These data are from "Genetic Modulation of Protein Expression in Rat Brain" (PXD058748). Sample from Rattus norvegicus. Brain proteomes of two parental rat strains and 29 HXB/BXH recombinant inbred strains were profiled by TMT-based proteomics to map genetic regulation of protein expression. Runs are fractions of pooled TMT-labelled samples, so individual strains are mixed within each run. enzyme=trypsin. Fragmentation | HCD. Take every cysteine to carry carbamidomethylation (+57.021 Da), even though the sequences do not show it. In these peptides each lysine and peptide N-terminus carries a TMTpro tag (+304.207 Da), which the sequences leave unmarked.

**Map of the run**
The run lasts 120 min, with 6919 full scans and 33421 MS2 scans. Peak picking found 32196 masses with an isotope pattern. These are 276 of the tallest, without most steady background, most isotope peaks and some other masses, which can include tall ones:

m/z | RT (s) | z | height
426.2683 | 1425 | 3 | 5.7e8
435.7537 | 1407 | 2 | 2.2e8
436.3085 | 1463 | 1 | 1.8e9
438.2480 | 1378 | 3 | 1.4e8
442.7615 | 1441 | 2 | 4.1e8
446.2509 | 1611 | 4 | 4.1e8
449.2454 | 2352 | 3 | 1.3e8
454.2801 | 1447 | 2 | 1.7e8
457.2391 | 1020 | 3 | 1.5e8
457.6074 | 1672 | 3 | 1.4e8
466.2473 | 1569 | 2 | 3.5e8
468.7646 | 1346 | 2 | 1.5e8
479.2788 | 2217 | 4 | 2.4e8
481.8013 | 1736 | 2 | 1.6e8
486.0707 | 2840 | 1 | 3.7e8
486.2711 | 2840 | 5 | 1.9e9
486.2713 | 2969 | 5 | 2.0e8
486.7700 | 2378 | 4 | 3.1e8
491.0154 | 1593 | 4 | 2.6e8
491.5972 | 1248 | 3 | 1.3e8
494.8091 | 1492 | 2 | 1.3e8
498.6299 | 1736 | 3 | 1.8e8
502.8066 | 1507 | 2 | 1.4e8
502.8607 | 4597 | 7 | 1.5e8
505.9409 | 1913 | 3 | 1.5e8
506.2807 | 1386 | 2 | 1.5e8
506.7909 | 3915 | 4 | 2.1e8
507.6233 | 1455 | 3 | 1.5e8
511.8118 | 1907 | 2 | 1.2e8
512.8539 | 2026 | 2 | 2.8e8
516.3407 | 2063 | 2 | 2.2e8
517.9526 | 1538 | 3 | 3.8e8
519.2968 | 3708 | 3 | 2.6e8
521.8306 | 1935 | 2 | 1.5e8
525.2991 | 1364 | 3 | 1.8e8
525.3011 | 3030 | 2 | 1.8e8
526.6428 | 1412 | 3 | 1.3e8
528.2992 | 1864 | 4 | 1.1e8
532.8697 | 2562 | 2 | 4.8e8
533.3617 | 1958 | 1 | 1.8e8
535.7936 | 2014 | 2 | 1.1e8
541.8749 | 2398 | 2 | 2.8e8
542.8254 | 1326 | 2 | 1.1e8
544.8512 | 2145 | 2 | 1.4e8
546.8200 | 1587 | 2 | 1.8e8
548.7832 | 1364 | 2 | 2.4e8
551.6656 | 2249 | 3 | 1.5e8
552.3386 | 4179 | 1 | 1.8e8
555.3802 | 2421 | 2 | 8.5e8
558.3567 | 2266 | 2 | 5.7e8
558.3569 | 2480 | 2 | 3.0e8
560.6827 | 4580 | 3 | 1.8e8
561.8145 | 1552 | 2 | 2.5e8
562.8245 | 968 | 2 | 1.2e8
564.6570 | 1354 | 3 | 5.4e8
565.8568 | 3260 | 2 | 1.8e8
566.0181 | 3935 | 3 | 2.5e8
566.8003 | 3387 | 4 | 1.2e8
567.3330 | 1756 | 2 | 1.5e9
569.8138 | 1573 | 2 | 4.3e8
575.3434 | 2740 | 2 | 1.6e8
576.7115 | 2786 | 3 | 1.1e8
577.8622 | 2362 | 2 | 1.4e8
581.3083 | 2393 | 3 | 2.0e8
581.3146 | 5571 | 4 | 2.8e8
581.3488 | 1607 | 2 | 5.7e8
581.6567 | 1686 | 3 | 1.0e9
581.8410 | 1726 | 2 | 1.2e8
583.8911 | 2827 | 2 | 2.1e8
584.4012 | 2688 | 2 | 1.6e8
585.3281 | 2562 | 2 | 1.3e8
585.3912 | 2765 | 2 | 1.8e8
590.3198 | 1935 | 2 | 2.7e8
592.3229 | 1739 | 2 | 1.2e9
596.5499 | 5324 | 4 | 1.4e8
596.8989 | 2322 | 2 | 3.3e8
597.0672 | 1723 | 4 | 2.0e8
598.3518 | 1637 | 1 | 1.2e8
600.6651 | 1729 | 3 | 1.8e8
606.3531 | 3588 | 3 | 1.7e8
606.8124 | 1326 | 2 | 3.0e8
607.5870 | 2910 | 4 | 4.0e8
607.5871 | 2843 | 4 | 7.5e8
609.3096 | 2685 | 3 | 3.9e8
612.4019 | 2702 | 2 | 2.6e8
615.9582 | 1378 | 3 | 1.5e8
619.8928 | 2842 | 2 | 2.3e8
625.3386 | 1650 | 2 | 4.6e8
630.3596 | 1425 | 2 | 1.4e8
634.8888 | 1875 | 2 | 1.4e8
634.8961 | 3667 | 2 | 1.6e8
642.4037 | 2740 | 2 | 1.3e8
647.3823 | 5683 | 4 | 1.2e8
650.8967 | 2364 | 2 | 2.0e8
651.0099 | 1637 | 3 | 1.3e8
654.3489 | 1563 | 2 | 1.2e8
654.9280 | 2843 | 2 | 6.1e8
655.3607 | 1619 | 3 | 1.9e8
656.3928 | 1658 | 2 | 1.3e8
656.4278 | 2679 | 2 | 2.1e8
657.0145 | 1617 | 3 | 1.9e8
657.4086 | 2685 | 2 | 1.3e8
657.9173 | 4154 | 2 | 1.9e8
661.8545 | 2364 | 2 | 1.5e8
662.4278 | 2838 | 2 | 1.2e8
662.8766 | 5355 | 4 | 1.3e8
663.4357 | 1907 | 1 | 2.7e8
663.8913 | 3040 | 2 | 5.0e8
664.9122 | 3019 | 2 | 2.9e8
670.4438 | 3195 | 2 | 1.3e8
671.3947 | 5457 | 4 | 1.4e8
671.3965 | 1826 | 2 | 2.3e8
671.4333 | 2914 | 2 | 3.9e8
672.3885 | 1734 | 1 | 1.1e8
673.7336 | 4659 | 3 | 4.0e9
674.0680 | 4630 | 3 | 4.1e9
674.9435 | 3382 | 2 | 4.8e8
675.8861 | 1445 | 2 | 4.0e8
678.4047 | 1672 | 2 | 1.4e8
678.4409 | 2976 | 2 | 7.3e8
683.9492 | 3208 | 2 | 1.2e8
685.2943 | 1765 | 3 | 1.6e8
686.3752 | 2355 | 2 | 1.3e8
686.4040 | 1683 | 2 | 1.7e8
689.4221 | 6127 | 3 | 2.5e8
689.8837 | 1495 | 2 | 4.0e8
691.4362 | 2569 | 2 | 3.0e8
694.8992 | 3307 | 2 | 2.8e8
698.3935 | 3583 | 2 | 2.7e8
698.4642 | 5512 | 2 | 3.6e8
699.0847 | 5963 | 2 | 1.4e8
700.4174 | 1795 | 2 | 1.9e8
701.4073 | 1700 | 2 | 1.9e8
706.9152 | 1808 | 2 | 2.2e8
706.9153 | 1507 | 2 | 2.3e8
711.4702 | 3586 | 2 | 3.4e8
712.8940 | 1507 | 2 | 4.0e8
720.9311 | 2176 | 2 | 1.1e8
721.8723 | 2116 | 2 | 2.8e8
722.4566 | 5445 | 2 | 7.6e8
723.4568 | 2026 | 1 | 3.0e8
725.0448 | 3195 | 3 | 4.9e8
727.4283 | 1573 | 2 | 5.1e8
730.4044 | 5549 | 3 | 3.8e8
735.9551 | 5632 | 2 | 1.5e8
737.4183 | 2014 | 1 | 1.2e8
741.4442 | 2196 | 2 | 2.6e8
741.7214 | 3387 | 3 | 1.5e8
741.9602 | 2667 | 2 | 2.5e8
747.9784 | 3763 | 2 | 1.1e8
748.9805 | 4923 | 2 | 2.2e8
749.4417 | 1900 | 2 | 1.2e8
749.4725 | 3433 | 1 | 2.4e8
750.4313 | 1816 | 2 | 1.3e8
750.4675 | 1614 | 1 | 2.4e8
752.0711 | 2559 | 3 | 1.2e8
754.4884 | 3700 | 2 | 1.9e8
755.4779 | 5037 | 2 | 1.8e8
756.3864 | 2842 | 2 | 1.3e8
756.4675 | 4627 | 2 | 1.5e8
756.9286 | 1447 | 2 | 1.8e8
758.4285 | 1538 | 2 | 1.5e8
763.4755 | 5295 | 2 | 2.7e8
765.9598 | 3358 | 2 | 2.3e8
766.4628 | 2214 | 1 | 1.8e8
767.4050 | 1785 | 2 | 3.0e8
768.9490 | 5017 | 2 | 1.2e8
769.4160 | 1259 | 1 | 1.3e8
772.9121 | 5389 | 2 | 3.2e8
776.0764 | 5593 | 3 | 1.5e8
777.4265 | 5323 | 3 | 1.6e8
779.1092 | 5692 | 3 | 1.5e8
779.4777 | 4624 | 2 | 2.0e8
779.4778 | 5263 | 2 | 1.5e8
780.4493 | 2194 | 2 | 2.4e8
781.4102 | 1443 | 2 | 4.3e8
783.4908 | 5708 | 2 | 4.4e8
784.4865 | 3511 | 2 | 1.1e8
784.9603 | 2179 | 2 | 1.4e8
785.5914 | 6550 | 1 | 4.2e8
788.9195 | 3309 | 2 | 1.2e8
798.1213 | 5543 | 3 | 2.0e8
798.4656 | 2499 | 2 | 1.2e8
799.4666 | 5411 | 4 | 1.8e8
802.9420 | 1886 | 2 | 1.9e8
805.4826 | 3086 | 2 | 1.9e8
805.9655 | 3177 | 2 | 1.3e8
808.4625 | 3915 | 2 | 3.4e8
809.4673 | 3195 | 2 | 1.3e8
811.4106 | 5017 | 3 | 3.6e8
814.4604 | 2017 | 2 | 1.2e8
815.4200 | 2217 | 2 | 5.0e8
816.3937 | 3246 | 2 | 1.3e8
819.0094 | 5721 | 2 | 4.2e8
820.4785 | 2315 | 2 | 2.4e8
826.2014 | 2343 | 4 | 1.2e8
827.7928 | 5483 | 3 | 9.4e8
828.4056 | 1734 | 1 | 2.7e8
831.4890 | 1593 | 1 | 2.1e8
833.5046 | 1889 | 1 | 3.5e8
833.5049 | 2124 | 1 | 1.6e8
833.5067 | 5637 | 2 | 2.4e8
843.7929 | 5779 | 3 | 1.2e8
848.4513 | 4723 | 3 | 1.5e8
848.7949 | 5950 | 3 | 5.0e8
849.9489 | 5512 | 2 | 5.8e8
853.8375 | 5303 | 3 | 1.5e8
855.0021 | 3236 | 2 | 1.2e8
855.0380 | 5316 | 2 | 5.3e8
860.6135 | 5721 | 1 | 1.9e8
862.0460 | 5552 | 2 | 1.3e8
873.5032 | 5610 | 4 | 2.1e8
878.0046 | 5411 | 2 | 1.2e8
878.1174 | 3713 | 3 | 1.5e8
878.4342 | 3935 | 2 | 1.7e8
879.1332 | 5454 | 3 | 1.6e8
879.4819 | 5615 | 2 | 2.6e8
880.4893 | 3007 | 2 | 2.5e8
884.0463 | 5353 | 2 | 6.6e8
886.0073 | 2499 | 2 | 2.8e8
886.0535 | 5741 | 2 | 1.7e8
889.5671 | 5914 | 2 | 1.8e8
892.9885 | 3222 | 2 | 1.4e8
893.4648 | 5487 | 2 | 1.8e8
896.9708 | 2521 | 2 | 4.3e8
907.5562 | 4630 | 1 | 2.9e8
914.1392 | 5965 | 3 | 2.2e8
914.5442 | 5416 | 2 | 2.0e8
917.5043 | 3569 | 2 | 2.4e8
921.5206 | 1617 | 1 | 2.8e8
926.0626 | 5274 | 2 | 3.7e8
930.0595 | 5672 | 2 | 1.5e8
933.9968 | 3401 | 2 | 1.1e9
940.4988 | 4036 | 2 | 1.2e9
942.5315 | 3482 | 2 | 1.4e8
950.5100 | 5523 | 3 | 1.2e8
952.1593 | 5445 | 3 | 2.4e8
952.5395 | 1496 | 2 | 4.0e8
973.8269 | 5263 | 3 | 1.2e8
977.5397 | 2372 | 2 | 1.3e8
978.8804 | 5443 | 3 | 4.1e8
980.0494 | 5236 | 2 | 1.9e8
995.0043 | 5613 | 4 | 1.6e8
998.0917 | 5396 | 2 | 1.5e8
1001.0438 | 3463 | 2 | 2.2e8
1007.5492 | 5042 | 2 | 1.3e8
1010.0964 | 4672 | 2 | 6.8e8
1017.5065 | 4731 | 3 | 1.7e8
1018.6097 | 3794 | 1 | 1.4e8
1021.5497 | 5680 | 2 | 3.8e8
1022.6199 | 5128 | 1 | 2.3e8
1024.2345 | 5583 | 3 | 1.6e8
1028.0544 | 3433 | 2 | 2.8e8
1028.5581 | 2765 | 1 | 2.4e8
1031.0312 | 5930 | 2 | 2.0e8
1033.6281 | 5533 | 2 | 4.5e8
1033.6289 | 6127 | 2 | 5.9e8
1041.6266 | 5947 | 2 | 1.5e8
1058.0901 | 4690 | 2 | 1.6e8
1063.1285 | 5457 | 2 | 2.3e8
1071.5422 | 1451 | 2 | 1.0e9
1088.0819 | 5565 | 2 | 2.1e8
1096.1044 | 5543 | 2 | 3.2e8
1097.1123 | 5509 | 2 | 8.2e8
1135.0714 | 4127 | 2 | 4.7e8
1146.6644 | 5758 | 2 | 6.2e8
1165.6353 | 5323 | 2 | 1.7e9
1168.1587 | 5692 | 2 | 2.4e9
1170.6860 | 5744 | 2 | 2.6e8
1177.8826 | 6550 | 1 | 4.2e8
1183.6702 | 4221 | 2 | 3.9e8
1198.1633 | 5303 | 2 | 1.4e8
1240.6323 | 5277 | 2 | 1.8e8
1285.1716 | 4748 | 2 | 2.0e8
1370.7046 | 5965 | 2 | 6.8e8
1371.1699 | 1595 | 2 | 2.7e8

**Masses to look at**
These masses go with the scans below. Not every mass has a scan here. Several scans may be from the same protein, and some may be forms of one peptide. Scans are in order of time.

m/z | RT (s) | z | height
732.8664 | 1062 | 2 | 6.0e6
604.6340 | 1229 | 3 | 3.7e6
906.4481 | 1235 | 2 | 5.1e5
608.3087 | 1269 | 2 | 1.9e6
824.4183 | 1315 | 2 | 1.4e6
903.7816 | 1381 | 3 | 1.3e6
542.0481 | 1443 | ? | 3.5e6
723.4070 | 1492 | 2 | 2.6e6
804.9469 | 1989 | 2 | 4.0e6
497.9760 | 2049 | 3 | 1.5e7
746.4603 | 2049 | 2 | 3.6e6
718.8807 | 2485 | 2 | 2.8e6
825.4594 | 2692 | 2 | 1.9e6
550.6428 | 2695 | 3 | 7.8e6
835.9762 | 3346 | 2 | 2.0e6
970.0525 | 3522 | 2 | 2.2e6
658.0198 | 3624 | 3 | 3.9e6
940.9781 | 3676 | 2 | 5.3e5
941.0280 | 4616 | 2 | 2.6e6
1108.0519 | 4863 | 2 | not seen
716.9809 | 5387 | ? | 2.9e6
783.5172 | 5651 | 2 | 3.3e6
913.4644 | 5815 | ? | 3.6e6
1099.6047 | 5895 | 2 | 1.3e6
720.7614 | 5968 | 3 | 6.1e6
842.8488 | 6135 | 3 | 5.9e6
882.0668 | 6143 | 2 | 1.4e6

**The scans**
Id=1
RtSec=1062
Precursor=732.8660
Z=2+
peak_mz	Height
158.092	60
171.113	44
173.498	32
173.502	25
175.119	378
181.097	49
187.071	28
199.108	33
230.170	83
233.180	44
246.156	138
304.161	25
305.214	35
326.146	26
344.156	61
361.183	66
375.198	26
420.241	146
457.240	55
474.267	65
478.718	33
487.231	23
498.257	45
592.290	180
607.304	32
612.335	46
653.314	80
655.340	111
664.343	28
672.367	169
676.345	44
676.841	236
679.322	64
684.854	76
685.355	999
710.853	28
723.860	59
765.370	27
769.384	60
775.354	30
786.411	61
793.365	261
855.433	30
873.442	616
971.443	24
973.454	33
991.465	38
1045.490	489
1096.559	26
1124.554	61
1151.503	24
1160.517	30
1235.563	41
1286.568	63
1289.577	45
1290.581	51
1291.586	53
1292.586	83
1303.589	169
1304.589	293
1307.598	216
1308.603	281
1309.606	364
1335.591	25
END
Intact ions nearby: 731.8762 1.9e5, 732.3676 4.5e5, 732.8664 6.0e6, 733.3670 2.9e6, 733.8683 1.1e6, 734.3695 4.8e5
Leading candidate: DGDSNPTLGER
Confidence in the match: very strong
Other possibilities: none
Source protein: Huntingtin (Htt, P51111)
Explained peaks: y8 (873.442), y10 (1045.490), y1 (175.119), b5 (793.365), b3 (592.290), y6 (672.367), b1 (420.241), y6-NH3 (655.340), y3 (361.183), y4 (474.267), b4 (679.322), y7 (786.411), y3-NH3 (344.156), y1-NH3 (158.092), y7-NH3 (769.384), precursor-H2O++ (723.860), y4-NH3 (457.240), int PT-H2O (181.097), int PTLGE (498.257), int LG (171.113), b7 (991.465), tag ion (305.214), int PT (199.108), b7-H2O (973.454), b5-H2O (775.354), y8-H2O (855.433), int GE (187.071), a5 (765.370), y2 (304.161), y9-NH3 (971.443)

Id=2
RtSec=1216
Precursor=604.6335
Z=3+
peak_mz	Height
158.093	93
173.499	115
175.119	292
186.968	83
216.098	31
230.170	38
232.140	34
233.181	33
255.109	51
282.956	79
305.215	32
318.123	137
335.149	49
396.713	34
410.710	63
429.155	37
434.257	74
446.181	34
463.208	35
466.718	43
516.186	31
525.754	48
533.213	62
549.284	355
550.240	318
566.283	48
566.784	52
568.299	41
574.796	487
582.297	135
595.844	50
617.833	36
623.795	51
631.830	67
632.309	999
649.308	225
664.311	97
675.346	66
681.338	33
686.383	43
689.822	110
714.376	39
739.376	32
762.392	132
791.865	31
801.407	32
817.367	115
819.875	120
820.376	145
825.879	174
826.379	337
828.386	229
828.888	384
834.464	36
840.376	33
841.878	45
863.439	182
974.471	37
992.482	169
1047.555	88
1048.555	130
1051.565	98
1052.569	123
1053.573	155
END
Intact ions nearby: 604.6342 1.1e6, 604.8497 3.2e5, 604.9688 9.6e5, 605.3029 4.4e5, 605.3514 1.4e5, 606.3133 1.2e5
Leading candidate: EDDRETLVSQCR
Confidence in the match: very strong
Other possibilities: none
Source protein: Anillin, actin binding protein (Anln, A0A8I6AE50)
Explained peaks: y10++ (632.309), y9++ (574.796), b2 (549.284), y4 (550.240), y1 (175.119), y5 (649.308), y7 (863.439), y8 (992.482), y2-NH3 (318.123), b7++ (582.297), y6 (762.392), y11++ (689.822), b3 (664.311), y1-NH3 (158.093), b1 (434.257), b8++ (631.830), b9++ (675.346), b4++ (410.710), y4-NH3 (533.213), y9-NH3++ isotope (566.784), y10-NH3++ (623.795), y2 (335.149), b6++ (525.754), y9-NH3++ (566.283), b5-NH3++ (466.718), y8-H2O (974.471), y3 (463.208), y3-NH3 (446.181), b10++ (739.376), tag ion (305.215), int SQ (216.098)

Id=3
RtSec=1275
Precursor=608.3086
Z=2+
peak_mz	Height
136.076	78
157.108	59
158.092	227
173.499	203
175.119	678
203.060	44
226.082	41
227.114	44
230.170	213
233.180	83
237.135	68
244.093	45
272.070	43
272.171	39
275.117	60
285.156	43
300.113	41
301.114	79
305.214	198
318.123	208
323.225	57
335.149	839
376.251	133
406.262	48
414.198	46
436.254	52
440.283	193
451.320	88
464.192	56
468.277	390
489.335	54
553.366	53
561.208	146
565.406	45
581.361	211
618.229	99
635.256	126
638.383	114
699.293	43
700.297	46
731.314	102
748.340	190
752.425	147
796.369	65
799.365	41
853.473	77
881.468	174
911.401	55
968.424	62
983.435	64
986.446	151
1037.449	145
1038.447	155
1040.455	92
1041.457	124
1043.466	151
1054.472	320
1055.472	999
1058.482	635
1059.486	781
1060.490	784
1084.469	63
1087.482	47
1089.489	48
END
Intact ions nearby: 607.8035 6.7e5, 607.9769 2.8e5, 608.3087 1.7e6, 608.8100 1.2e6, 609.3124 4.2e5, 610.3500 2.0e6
Leading candidate: YIGNECR
Confidence in the match: very strong
Other possibilities: none
Source protein: Stalled ribosome sensor GCN1 (Gcn1, F1LRI5)
Explained peaks: y2 (335.149), y1 (175.119), b1 (468.277), y1-NH3 (158.092), b2 (581.361), y2-NH3 (318.123), tag ion (305.214), a1 (440.283), y6 (748.340), b5 (881.468), b4 (752.425), y4-NH3 (561.208), y5 (635.256), b3 (638.383), y6-NH3 (731.314), y5-NH3 (618.229), int GNE (301.114), Imm-Y (136.076), a5 (853.473), y1-H2O (157.108), y3 (464.192), a2 (553.366), int IGNE (414.198), int IGN (285.156)

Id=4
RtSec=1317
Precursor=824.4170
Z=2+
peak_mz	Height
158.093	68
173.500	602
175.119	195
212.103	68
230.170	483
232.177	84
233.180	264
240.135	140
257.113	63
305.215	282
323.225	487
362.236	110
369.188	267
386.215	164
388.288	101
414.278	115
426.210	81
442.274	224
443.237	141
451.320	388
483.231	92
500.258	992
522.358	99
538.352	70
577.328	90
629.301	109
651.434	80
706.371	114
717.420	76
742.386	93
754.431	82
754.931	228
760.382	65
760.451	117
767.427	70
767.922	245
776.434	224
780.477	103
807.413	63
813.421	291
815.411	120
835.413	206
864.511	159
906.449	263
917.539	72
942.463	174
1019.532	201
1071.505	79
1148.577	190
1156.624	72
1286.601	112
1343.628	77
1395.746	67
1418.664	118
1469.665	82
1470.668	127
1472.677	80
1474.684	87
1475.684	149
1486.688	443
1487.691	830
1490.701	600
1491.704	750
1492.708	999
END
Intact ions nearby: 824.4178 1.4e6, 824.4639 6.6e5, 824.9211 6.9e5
Leading candidate: GGGTEEAIEGGPGGR
Confidence in the match: very strong
Other possibilities: none
Source protein: Taxilin gamma (Txlng, A0A0G2QC39)
Explained peaks: y6 (500.258), y9 (813.421), tag ion (305.215), y4-NH3 (369.188), b7 (906.449), b6 (835.413), b8 (1019.532), y1 (175.119), b9 (1148.577), y10 (942.463), y4 (386.215), y5 (443.237), precursor-H2O++ (815.411), b5 (706.371), y14 (1286.601), b1 (362.236), y7 (629.301), y8 (742.386), y6-NH3 (483.231), b4 (577.328), y5-NH3 (426.210), y11 (1071.505), int GGP (212.103), y1-NH3 (158.093), a6 (807.413)

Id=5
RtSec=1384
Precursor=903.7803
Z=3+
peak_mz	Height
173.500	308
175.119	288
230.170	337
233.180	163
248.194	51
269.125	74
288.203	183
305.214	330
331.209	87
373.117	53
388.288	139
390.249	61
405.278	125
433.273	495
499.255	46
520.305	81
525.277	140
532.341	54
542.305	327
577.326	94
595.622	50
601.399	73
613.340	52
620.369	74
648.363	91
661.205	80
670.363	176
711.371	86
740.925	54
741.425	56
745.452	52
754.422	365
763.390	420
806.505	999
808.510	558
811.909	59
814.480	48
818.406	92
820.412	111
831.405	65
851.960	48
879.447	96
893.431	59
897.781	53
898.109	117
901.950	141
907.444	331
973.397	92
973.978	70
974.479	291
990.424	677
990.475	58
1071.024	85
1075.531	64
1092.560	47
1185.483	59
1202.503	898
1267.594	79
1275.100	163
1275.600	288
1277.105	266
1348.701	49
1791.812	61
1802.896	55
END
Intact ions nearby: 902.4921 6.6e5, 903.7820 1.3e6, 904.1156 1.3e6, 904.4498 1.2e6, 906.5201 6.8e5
Leading candidate: QSGADGSPAKPDCCGAPNGVR
Confidence in the match: very strong
Other possibilities: none
Source protein: Sphingosine-1-phosphate phosphatase 1 (Sgpp1, Q99P55)
Explained peaks: y11 (1202.503), y9 (990.424), b1 (433.273), b5 (763.390), b10++ (754.422), b7 (907.444), tag ion (305.214), y5 (542.305), y1 (175.119), y7 (670.363), y14++ (901.950), y5-NH3 (525.277), a1 (405.278), precursor-NH3+++ (898.109), b6 (820.412), a7 (879.447), b3 (577.326), y9-NH3 (973.397), b4 (648.363), y3 (331.209), b2 (520.305), int PDCCGA (661.205), a4 (620.369), int PNG (269.125), int PAK (601.399), y16++ (973.978), b9 (1075.531), y11-NH3 (1185.483), y14-NH3++ (893.431), y14 (1802.896), int PDC (373.117), precursor-H2O+++ (897.781), y6 (613.340)

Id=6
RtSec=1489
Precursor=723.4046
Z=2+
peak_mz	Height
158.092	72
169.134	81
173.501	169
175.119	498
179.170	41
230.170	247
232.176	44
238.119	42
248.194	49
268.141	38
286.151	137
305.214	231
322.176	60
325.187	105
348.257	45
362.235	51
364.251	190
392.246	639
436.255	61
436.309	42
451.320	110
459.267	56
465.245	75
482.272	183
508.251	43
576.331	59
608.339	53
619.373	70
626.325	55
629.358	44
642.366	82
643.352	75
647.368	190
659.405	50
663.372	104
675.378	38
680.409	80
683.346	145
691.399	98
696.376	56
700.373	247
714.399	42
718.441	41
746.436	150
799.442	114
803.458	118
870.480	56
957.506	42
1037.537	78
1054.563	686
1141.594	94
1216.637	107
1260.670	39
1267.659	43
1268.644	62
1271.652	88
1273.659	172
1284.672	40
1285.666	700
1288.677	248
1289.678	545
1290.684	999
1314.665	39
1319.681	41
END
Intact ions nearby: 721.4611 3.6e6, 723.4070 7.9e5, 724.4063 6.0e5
Leading candidate: SPSAVGPSGGGLR
Confidence in the match: very strong
Other possibilities: none
Source protein: Sphingosine 1-phosphate receptor 5 (S1pr5, Q9JKM5)
Explained peaks: y12 (1054.563), b1 (392.246), y1 (175.119), y8 (700.373), tag ion (305.214), a1 (364.251), b4 (647.368), b5 (746.436), y8-NH3 (683.346), b6 (803.458), y9 (799.442), int AVGP (325.187), y12-NH3 (1037.537), y7 (643.352), y1-NH3 (158.092), a4 (619.373), y7++ (322.176), b3 (576.331), y10 (870.480), y5 (459.267), y7-NH3 (626.325), b4-H2O (629.358), precursor-H2O++ (714.399), y11 (957.506), a5 (718.441)

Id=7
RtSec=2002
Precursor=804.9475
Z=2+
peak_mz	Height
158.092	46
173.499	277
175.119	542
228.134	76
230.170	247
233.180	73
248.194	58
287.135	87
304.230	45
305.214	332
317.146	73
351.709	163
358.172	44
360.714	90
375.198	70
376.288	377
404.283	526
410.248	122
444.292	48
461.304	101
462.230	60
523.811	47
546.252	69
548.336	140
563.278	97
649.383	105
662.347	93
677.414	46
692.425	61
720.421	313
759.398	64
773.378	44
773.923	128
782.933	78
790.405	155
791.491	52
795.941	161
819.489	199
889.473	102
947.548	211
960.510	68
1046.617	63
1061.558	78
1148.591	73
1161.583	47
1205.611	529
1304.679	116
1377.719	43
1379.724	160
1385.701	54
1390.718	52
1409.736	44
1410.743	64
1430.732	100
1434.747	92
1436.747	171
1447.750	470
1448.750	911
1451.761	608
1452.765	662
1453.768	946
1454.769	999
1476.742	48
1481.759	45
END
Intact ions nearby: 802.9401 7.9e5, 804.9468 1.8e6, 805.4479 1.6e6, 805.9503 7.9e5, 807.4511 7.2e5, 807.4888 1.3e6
Leading candidate: VGSTAVQVTSAER
Confidence in the match: very strong
Other possibilities: none
Source protein: Neurofibromin (Nf1, P97526)
Explained peaks: y1 (175.119), y12 (1205.611), b1 (404.283), a1 (376.288), tag ion (305.214), b5 (720.421), b7 (947.548), b6 (819.489), precursor-H2O++ (795.941), y7 (790.405), b3 (548.336), b4 (649.383), y8 (889.473), b2 (461.304), y5 (563.278), y6 (662.347), y2-NH3 (287.135), y10 (1061.558), y11 (1148.591), int GSTA (317.146), y3 (375.198), y5-NH3 (546.252), y9 (960.510), b8 (1046.617), a5 (692.425), y4 (462.230), a6 (791.491), y1-NH3 (158.092), y3-NH3 (358.172), y7-NH3 (773.378)

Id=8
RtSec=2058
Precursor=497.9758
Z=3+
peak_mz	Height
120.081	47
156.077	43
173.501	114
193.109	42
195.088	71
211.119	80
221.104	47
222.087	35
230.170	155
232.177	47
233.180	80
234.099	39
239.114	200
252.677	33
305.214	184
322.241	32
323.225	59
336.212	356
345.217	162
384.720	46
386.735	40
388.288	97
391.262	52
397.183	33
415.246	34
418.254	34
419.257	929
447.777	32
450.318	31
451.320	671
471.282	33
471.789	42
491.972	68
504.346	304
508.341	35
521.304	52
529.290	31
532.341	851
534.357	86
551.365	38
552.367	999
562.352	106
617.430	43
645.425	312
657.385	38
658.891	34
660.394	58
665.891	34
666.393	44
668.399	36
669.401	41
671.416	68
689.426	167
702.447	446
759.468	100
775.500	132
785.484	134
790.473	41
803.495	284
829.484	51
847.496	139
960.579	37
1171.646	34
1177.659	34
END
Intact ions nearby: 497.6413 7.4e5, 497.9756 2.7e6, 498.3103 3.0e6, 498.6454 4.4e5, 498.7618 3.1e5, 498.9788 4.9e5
Leading candidate: NILGAPGNK
Confidence in the match: very strong
Other possibilities: none
Source protein: Dynein, axonemal, heavy chain 6 (Dnah6, F1LXT8)
Explained peaks: b1 (419.257), b2 (532.341), y1 (451.320), b4 (702.447), b3 (645.425), a2 (504.346), tag ion (305.214), y6 (847.496), precursor-H2O+++ (491.972), a1 (391.262), a3 (617.430), y5 (790.473), y7 (960.579)

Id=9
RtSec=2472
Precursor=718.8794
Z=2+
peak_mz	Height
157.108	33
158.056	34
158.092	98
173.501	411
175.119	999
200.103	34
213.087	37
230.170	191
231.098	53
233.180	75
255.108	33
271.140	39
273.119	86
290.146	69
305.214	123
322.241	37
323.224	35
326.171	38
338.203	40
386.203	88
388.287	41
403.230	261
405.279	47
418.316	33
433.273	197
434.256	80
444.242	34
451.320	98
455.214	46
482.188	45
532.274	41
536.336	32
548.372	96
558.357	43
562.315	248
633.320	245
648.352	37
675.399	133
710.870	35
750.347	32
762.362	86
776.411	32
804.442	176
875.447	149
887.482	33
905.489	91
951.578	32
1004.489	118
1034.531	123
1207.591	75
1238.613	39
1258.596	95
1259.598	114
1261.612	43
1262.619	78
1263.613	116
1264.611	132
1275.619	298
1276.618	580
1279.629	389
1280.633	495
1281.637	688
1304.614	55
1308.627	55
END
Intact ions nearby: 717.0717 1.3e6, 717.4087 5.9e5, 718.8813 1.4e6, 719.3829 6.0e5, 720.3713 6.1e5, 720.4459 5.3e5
Leading candidate: QELETELDR
Confidence in the match: very strong
Other possibilities: none
Source protein: Golgin subfamily A member 5 (Golga5, Q3ZU82)
Explained peaks: y1 (175.119), y3 (403.230), b2 (562.315), y5 (633.320), b1 (433.273), b4 (804.442), y7 (875.447), b3 (675.399), tag ion (305.214), b6 (1034.531), y8 (1004.489), y1-NH3 (158.092), b5 (905.489), y3-NH3 (386.203), y2-NH3 (273.119), y6 (762.362), y2 (290.146), a1 (405.279), y4 (532.274), b5-H2O (887.482), y1-H2O (157.108)

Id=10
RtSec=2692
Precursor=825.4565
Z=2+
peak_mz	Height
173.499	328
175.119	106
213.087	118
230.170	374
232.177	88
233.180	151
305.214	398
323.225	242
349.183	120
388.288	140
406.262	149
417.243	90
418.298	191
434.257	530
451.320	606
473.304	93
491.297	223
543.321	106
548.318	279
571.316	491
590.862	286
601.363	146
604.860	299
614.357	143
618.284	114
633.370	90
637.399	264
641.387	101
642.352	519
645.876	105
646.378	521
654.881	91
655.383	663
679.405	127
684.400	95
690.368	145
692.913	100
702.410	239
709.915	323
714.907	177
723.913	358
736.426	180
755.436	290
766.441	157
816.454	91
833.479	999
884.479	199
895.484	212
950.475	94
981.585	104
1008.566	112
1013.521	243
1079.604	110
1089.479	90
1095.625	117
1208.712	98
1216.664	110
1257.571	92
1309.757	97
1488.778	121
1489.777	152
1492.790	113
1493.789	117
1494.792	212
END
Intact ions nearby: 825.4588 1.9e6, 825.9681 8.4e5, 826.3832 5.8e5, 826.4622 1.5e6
Leading candidate: EHAIEEWK
Confidence in the match: very strong
Other possibilities: none
Source protein: Mitogen-activated protein kinase 9 (Mapk9, P49186)
Explained peaks: y1 (451.320), b1 (434.257), b3 (642.352), b2 (571.316), tag ion (305.214), b4 (755.436), y2 (637.399), b6 (1013.521), y4 (895.484), b5 (884.479), y3 (766.441), a1 (406.262), a3 (614.357), y5 (1008.566), y7 (1216.664), y6 (1079.604), a2 (543.321), precursor-H2O++ (816.454)

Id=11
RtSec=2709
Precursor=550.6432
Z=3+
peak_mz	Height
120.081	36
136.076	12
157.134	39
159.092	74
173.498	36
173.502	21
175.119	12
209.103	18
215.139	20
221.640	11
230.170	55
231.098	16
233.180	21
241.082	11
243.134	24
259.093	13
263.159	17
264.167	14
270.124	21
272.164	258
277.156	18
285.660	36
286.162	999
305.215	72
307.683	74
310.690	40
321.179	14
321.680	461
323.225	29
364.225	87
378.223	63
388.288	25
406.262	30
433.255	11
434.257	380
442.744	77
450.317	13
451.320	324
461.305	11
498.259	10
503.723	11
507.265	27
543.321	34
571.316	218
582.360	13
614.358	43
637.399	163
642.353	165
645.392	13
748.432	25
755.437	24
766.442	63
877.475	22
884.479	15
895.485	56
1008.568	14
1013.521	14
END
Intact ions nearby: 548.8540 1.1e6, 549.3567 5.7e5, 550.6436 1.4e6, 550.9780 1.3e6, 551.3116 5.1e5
The same neutral mass as scan 10, at another charge and at about the same time. Recurring here: that scan's b4, b5, b6, y1, y2, y3, y4 and y5.
Leading candidate: EHAIEEWK
Confidence in the match: very strong
Other possibilities: none
Source protein: Mitogen-activated protein kinase 9 (Mapk9, P49186)
Explained peaks: b2++ (286.162), b3++ (321.680), b1 (434.257), y1 (451.320), b2 (571.316), b3 (642.353), y2 (637.399), b5++ (442.744), Imm-W (159.092), tag ion (305.215), b4++ (378.223), y3 (766.442), y4 (895.485), a3 (614.358), y2-NH3++ (310.690), a2 (543.321), a1 (406.262), b6++ (507.265), y3-H2O (748.432), b4 (755.437), int IE (243.134), y4-H2O (877.475), int IE-CO (215.139), int HA (209.103), b2-H2O++ (277.156), int EE-CO (231.098), b5 (884.479), y5 (1008.568), b6 (1013.521), int EE (259.093), int EE-H2O (241.082), b6-H2O++ (498.259)

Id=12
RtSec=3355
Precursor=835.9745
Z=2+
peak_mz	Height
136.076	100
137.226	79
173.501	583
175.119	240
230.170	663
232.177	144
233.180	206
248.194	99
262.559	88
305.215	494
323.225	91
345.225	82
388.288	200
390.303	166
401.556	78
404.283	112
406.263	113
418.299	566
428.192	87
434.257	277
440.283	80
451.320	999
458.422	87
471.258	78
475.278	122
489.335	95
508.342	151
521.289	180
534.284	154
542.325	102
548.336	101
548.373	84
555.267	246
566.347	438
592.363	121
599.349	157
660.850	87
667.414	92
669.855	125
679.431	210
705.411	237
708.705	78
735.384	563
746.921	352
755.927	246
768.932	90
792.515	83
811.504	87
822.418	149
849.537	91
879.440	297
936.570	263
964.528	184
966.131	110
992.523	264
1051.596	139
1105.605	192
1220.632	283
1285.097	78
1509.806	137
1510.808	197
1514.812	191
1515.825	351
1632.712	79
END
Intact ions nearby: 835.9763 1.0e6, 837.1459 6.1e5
Leading candidate: ESVDSGLLDK
Confidence in the match: very strong
Other possibilities: none
Source protein: Sorting nexin 19 (Snx19, D3ZXB9)
Explained peaks: y1 (451.320), b4 (735.384), tag ion (305.215), y2 (566.347), b6 (879.440), b9 (1220.632), b1 (434.257), b7 (992.523), y6 (936.570), y3 (679.431), b8 (1105.605), a7 (964.528), b2 (521.289), b5 (822.418), y7 (1051.596), a3 (592.363), a1 (406.263), y2-H2O (548.336), y5 (849.537), y4 (792.515)

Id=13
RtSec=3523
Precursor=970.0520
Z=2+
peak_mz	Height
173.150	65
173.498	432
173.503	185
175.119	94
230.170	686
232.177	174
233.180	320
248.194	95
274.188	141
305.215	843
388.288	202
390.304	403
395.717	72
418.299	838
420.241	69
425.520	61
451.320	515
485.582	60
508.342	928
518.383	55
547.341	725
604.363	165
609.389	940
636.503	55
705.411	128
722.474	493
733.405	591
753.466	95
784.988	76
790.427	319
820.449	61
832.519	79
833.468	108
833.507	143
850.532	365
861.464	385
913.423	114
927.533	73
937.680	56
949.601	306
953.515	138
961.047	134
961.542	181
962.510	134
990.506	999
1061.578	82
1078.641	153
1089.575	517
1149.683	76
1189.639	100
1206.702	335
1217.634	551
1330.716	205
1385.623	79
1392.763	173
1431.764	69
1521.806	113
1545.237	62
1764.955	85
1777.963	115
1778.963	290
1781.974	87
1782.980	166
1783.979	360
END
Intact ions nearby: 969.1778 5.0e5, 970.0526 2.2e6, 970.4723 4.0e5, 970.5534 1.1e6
Leading candidate: LEGEGAEVQLTGK
Confidence in the match: very strong
Other possibilities: none
Source protein: Serine dehydratase-like (Sdsl, A0A6N3IN21)
Explained peaks: b7 (990.506), y3 (609.389), y2 (508.342), tag ion (305.215), b1 (418.299), b2 (547.341), b4 (733.405), b9 (1217.634), b8 (1089.575), y1 (451.320), y4 (722.474), a1 (390.304), b6 (861.464), y5 (850.532), y9 (1206.702), b5 (790.427), y6 (949.601), b10 (1330.716), precursor-NH3++ (961.542), y11 (1392.763), b3 (604.363), y7 (1078.641), y5-NH3 (833.507), a7 (962.510), precursor-H2O++ (961.047), a4 (705.411), y12 (1521.806), a6 (833.468), a9 (1189.639), a8 (1061.578), y5-H2O (832.519), y8 (1149.683), b11 (1431.764)

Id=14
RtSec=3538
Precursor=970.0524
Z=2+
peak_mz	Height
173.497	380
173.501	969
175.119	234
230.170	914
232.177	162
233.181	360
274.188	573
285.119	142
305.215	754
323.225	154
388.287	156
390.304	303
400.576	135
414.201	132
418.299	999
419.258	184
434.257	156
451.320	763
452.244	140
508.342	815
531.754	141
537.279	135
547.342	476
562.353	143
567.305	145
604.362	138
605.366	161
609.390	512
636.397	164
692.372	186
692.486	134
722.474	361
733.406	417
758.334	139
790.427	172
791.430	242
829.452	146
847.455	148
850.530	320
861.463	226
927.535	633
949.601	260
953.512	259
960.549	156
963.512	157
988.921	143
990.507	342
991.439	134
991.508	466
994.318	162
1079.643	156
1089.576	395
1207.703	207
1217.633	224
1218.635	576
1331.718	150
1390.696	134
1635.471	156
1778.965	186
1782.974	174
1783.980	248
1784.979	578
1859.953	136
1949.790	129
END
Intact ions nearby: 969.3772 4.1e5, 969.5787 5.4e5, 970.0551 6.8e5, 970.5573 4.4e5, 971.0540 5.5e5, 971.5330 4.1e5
The same precursor as scan 13 and at about the same time. Recurring here: that scan's b8, b9, y1, y2, y3, y4, y5 and y6.
Leading candidate: LEGEGAEVQLTGK
Confidence in the match: very strong
Other possibilities: none
Source protein: Serine dehydratase-like (Sdsl, A0A6N3IN21)
Explained peaks: b1 (418.299), y2 (508.342), y1 (451.320), tag ion (305.215), y3 (609.390), b2 (547.342), b4 (733.406), b8 (1089.576), y4 (722.474), b7 (990.507), y5 (850.530), a1 (390.304), y6 (949.601), b6 (861.463), b9 (1217.633), b5 (790.427), b3 (604.362)

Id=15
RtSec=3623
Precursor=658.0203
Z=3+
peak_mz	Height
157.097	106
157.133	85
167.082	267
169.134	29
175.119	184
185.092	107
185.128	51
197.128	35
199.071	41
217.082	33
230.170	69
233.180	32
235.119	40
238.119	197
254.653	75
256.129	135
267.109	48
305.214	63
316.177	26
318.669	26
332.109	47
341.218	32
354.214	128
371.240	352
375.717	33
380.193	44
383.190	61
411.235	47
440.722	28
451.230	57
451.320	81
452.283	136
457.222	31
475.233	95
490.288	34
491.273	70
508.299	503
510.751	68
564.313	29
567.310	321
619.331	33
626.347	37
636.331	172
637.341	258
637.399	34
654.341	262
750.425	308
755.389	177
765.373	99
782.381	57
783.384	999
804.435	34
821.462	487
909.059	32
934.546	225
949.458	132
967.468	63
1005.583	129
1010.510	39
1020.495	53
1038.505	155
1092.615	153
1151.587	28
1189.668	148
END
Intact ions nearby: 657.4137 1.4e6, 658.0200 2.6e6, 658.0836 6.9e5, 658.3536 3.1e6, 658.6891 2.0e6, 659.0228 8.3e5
Leading candidate: FDSEPSALALEHPVR
Confidence in the match: very strong
Other possibilities: none
Source protein: Protein SON (Son, F1MAQ7)
Explained peaks: b4 (783.384), y4 (508.299), y7 (821.462), y3 (371.240), b2 (567.310), y6 (750.425), int PS-H2O (167.082), b3 (654.341), y5 (637.341), y8 (934.546), int PSA-H2O (238.119), y1 (175.119), a4 (755.389), b3-H2O (636.331), b7 (1038.505), y10 (1092.615), y11 (1189.668), b1 (452.283), int PSA (256.129), b6-H2O (949.458), y9 (1005.583), y3-NH3 (354.214), int PS (185.092), int PS-CO (157.097), b4-H2O (765.373), int AL-CO (157.133), y4++ (254.653), y4-NH3 (491.273), b6 (967.468), tag ion (305.214), int ALEH (451.230), b7-H2O (1020.495), int AL (185.128), int EH (267.109), int DSE (332.109), y7++ (411.235), int LEH (380.193), int SE-H2O (199.071), int HP (235.119), a7 (1010.510), a3 (626.347), int PV (197.128), y7-NH3 (804.435), y4-H2O (490.288), y6++ (375.717), int SE (217.082), y5-H2O (619.331), int PV-CO (169.134), b8 (1151.587)

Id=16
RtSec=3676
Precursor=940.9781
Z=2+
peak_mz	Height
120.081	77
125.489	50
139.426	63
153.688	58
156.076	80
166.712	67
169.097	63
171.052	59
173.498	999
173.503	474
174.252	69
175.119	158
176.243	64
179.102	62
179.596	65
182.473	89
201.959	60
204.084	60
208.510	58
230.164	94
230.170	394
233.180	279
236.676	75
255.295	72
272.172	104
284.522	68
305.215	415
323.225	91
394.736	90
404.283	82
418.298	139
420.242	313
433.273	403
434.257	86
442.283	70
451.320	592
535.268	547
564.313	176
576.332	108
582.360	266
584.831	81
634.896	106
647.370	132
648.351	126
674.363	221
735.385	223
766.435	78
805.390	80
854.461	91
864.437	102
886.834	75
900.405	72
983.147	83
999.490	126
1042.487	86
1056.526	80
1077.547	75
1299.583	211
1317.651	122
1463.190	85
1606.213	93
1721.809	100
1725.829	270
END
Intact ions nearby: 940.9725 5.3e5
Leading candidate: DDLSFCQEMK
Confidence in the match: strong
Other possibilities: none
Source protein: Neurofibromin (Nf1, P97526)
Explained peaks: y1 (451.320), b2 (535.268), tag ion (305.215), b1 (420.242), y2 (582.360), b4 (735.385), b8 (1299.583), y5 (999.490), b3 (648.351), b5-H2O (864.437), b6 (1042.487), Imm-F (120.081)

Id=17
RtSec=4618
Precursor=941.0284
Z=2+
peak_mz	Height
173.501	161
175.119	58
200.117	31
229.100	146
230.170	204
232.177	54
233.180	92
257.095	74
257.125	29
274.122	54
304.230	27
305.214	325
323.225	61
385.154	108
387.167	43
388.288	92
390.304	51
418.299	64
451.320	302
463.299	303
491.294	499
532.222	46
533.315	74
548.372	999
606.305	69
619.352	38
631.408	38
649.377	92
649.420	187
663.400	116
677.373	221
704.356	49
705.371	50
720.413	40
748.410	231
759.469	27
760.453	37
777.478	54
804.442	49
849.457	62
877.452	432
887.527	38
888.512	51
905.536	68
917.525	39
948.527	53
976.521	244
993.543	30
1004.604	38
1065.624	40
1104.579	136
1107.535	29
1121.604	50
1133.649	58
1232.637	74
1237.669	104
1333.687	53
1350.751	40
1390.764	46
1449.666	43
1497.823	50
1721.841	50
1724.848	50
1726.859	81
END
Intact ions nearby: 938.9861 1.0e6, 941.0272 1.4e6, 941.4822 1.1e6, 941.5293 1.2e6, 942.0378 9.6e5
Leading candidate: WWAEVQQTPK
Confidence in the match: very strong
Other possibilities: none
Source protein: Huntingtin (Htt, P51111)
Explained peaks: y2 (548.372), b1 (491.294), b4 (877.452), tag ion (305.214), a1 (463.299), y1 (451.320), b5 (976.521), b3 (748.410), b2 (677.373), y3 (649.420), b6 (1104.579), a2 (649.377), b7 (1232.637), y5 (905.536), a4 (849.457), y7 (1133.649), y4 (777.478), a5 (948.527), b8 (1333.687), y5-NH3 (888.512), y9 (1390.764), int WAE (387.167), a3 (720.413), y3-H2O (631.408), y6 (1004.604), y5-H2O (887.527), y4-NH3 (760.453), int QQ (257.125), y4-H2O (759.469)

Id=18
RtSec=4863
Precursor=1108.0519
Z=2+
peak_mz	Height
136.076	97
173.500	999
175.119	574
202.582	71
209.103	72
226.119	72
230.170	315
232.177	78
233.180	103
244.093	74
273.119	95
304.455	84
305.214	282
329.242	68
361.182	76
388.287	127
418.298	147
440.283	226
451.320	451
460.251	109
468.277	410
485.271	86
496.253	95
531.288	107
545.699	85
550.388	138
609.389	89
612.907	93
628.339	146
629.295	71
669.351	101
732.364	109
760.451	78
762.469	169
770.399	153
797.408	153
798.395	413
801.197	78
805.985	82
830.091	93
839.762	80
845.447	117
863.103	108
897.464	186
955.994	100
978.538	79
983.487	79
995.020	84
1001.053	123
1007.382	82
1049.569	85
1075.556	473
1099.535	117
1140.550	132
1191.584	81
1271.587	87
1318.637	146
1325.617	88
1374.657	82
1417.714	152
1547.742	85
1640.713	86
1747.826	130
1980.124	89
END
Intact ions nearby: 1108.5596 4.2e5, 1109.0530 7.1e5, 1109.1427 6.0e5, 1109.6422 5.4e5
Leading candidate: YSNEVQDMVLSNAVADR
Confidence in the match: very strong
Other possibilities: none
Source protein: Stalled ribosome sensor GCN1 (Gcn1, F1LRI5)
Explained peaks: y1 (175.119), y10 (1075.556), b4 (798.395), b1 (468.277), tag ion (305.214), a1 (440.283), b5 (897.464), a4 (770.399), y13 (1417.714), y12 (1318.637), b7 (1140.550), y16 (1747.826), precursor-NH3++ (1099.535), y8 (845.447), y4 (460.251), y7 (732.364), y5 (531.288), b3 (669.351), Imm-Y (136.076), y2-NH3 (273.119), b8 (1271.587), y3 (361.182)

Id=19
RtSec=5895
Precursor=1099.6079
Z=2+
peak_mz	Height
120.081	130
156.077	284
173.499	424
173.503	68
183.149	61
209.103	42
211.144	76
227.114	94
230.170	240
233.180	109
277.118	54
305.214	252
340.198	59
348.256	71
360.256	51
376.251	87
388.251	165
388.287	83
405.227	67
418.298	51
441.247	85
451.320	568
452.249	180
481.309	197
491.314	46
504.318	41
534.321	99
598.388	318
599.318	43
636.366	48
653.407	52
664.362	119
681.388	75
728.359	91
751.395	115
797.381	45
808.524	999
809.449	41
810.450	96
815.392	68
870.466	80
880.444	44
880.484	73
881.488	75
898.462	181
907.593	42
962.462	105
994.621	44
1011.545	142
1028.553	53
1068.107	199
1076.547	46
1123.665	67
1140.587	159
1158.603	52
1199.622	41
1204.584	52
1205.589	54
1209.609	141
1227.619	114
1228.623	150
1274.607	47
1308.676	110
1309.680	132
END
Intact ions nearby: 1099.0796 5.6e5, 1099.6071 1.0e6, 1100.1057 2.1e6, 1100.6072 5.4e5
Leading candidate: M(+15.99)FESFIESVPLFK
Confidence in the match: very strong
Other possibilities: none
Source protein: cAMP-dependent protein kinase type II-alpha regulatory subunit (Prkar2a, P12368)
Explained peaks: y4 (808.524), y1 (451.320), y2 (598.388), tag ion (305.214), b5-CH4SO (898.462), b1 (452.249), b7-CH4SO (1140.587), b8-CH4SO isotope (1228.623), b6-CH4SO (1011.545), Imm-F (120.081), b3-CH4SO (664.362), b4-CH4SO (751.395), b8-CH4SO (1227.619), b5 (962.462), b3 (728.359), b4 (815.392), y7 (1123.665), b7 isotope (1205.589), b7 (1204.584), b4-H2O (797.381), y6 (994.621), b2 (599.318), y5 (907.593)

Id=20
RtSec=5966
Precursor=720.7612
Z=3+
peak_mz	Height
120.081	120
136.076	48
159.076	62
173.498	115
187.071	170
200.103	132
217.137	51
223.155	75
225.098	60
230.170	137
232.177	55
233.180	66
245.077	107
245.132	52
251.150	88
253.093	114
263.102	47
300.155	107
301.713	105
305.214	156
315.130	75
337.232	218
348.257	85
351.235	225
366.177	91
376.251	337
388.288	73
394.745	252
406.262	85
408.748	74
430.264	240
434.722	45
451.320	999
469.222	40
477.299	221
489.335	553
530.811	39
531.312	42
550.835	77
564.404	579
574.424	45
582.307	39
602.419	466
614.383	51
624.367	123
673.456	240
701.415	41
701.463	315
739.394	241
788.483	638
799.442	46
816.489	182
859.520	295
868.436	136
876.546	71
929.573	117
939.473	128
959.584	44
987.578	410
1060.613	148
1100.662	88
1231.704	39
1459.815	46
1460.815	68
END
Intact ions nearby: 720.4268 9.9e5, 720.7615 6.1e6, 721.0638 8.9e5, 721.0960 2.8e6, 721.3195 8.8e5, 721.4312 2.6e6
Leading candidate: ALLADAQIMLDHLK
Confidence in the match: very strong
Other possibilities: none
Source protein: Unconventional myosin-XVIIIa (Myo18a, D3ZFD0)
Explained peaks: y1 (451.320), b5 (788.483), y2 (564.404), b2 (489.335), b3 (602.419), b7 (987.578), b1 (376.251), y3 (701.463), b6 (859.520), b4 (673.456), y3++ (351.235), y4 (816.489), int AD (187.071), tag ion (305.214), y6 (1060.613), int AQ (200.103), y5 (929.573), int DH (253.093), int LAD (300.155), int LDH (366.177), int HL (251.150), b8 (1100.662), a1 (348.257), int DAQ (315.130), int HL-CO (223.155), y4++ (408.748), b11 isotope (1460.815), int AD-CO (159.076), int DH-CO (225.098), int IM (245.132), int IM-CO (217.137), b11 (1459.815), a3 (574.424), a7 (959.584), y6++ isotope (531.312), y6++ (530.811), b9 (1231.704)

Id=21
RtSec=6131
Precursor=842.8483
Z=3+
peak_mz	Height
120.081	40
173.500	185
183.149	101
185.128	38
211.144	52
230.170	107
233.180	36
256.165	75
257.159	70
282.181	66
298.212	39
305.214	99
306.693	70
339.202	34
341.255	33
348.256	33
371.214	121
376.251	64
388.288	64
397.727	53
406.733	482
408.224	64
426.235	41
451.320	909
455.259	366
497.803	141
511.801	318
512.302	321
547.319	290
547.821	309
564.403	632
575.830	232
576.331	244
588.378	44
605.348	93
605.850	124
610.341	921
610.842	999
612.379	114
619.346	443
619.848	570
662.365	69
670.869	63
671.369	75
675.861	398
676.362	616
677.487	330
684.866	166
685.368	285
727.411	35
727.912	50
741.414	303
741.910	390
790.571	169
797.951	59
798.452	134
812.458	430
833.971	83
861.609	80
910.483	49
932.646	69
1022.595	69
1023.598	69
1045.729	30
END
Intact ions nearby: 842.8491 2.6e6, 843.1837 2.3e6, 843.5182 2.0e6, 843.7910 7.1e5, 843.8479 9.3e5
Leading candidate: AHVEAPIAGSMILAAILLK
Confidence in the match: very strong
Other possibilities: none
Source protein: NADH-ubiquinone oxidoreductase chain 4 (Mt-nd4, P05508)
Explained peaks: b10-H2O++ isotope (610.842), b10-H2O++ (610.341), y1 (451.320), y2 (564.403), b11-H2O++ isotope (676.362), b10++ isotope (619.848), b5++ (406.733), b10++ (619.346), b5 (812.458), b11-H2O++ (675.861), b6++ (455.259), y3 (677.487), b7++ isotope (512.302), b7++ (511.801), b8++ isotope (547.821), b4 (741.414), b8++ (547.319), b9++ isotope (576.331), b9++ (575.830), y4 (790.571), b11++ (684.866), b4++ (371.214), b3 (612.379), int PI-CO (183.149), tag ion (305.214), y5 (861.609), int LAA (256.165), b2++ (257.159), b3++ (306.693), b7 isotope (1023.598), y6 (932.646), b7 (1022.595), int API (282.181), b1 (376.251), b13++ (797.951), b5-H2O++ (397.727), int PI (211.144), int PIAGS (426.235), int ILA (298.212), int IA (185.128), int PIAG (339.202), a1 (348.256), y7 (1045.729)

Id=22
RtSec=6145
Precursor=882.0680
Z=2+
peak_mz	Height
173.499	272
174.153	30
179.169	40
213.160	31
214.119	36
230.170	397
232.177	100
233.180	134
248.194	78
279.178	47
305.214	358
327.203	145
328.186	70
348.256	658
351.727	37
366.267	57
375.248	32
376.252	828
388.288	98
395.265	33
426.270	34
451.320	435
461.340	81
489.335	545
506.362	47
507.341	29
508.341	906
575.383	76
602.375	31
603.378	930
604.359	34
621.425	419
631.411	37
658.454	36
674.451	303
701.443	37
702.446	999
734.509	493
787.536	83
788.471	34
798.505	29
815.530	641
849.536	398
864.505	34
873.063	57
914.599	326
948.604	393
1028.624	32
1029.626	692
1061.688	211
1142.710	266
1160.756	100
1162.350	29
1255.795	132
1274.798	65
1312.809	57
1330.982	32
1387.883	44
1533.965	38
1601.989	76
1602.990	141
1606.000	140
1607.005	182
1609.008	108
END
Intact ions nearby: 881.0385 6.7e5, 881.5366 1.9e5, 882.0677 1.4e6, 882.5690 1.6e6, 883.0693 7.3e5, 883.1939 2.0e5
Leading candidate: ALNVIVDLLGK
Confidence in the match: very strong
Other possibilities: none
Source protein: Secernin 3 (Scrn3, A0A0G2K189)
Explained peaks: b4 (702.446), b3 (603.378), y2 (508.341), b1 (376.252), b7 (1029.626), a1 (348.256), b5 (815.530), b2 (489.335), y4 (734.509), y1 (451.320), y3 (621.425), y5 (849.536), y6 (948.604), tag ion (305.214), b6 (914.599), a4 (674.451), b8 (1142.710), y7 (1061.688), int LNV (327.203), b9 (1255.795), y8 (1160.756), a5 (787.536), a2 (461.340), a3 (575.383), int IVD (328.186), y9 (1274.798), b10 (1312.809), precursor-H2O++ (873.063), y10 (1387.883), int NV (214.119), int NVIV (426.270), int VI (213.160), b5-NH3 (798.505)

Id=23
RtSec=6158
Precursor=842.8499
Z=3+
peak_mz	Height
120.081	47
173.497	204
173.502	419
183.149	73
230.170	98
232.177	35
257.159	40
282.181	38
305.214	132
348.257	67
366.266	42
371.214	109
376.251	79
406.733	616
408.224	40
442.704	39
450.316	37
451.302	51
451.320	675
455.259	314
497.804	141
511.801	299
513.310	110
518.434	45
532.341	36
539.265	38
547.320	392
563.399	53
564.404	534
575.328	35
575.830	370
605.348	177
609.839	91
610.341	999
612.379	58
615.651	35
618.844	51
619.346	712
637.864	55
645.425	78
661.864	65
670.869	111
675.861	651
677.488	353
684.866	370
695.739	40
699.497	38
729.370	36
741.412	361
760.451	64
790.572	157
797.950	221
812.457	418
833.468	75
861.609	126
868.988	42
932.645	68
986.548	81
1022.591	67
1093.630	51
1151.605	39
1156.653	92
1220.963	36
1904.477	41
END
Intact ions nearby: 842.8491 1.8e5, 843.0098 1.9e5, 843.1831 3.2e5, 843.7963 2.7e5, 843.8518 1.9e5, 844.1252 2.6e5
The same precursor as scan 21 and at about the same time. The peaks in common include scan 21's b11++, b13++, y1, y2, y3, y4, y5 and y6.
Leading candidate: AHVEAPIAGSMILAAILLK
Confidence in the match: very strong
Other possibilities: none
Source protein: NADH-ubiquinone oxidoreductase chain 4 (Mt-nd4, P05508)
Explained peaks: b10-H2O++ (610.341), b10++ (619.346), y1 (451.320), b11-H2O++ (675.861), b5++ (406.733), y2 (564.404), b5 (812.457), b8++ (547.320), b9++ (575.830), b11++ (684.866), y3 (677.488), b6++ (455.259), b7++ (511.801), b13++ (797.950), y4 (790.572), tag ion (305.214), y5 (861.609), b2 (513.310), b4++ (371.214), b1 (376.251), y9++ (645.425), b14++ (833.468), y6 (932.645), b7 (1022.591), a1 (348.257), b3 (612.379), b8 (1093.630), b15++ (868.988), b2++ (257.159), int API (282.181)

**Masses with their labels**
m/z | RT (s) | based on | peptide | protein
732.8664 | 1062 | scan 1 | DGDSNPTLGER | Htt
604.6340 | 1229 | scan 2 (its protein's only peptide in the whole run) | EDDRETLVSQCR | Anln (rests on one peptide)
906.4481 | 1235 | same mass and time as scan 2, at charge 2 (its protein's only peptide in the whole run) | EDDRETLVSQCR | Anln (rests on one peptide)
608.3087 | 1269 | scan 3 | YIGNECR | Gcn1
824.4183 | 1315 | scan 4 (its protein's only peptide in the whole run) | GGGTEEAIEGGPGGR | Txlng (rests on one peptide)
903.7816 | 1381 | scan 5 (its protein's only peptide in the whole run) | QSGADGSPAKPDCCGAPNGVR | Sgpp1 (rests on one peptide)
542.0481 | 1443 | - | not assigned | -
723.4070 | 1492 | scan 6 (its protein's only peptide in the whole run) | SPSAVGPSGGGLR | S1pr5 (rests on one peptide)
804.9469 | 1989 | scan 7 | VGSTAVQVTSAER | Nf1
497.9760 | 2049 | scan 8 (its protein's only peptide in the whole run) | NILGAPGNK | Dnah6 (rests on one peptide)
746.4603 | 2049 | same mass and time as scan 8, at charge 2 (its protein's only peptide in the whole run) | NILGAPGNK | Dnah6 (rests on one peptide)
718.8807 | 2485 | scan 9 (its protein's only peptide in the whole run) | QELETELDR | Golga5 (rests on one peptide)
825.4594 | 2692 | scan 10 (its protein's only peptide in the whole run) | EHAIEEWK | Mapk9 (rests on one peptide)
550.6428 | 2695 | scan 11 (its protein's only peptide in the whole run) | EHAIEEWK | Mapk9 (rests on one peptide)
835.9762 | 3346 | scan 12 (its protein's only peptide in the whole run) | ESVDSGLLDK | Snx19 (rests on one peptide)
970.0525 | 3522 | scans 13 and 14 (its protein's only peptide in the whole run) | LEGEGAEVQLTGK | Sdsl (rests on one peptide)
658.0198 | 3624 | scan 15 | FDSEPSALALEHPVR | Son
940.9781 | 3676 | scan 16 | DDLSFCQEMK | Nf1
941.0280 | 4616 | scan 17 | WWAEVQQTPK | Htt
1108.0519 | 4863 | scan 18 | YSNEVQDMVLSNAVADR | Gcn1
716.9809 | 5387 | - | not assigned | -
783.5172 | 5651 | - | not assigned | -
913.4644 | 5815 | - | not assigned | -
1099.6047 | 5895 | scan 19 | M(+15.99)FESFIESVPLFK | Prkar2a
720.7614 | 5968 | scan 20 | ALLADAQIMLDHLK | Myo18a
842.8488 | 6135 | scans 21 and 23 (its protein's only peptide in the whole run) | AHVEAPIAGSMILAAILLK | Mt-nd4 (rests on one peptide)
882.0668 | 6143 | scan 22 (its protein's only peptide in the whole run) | ALNVIVDLLGK | Scrn3 (rests on one peptide)

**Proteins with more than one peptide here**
- Scans 1 and 17: 2 peptides of Huntingtin (Htt, P51111). These scans cover residues 1687-1697 and 1821-1830 of its 3110 residues.
- Scans 3 and 18: 2 peptides of Stalled ribosome sensor GCN1 (Gcn1, F1LRI5). These scans cover residues 2241-2247 and 2505-2521 of its 2671 residues.
- Scans 7 and 16: 2 peptides of Neurofibromin (Nf1, P97526). These scans cover residues 1029-1038 and 1738-1750 of its 2820 residues.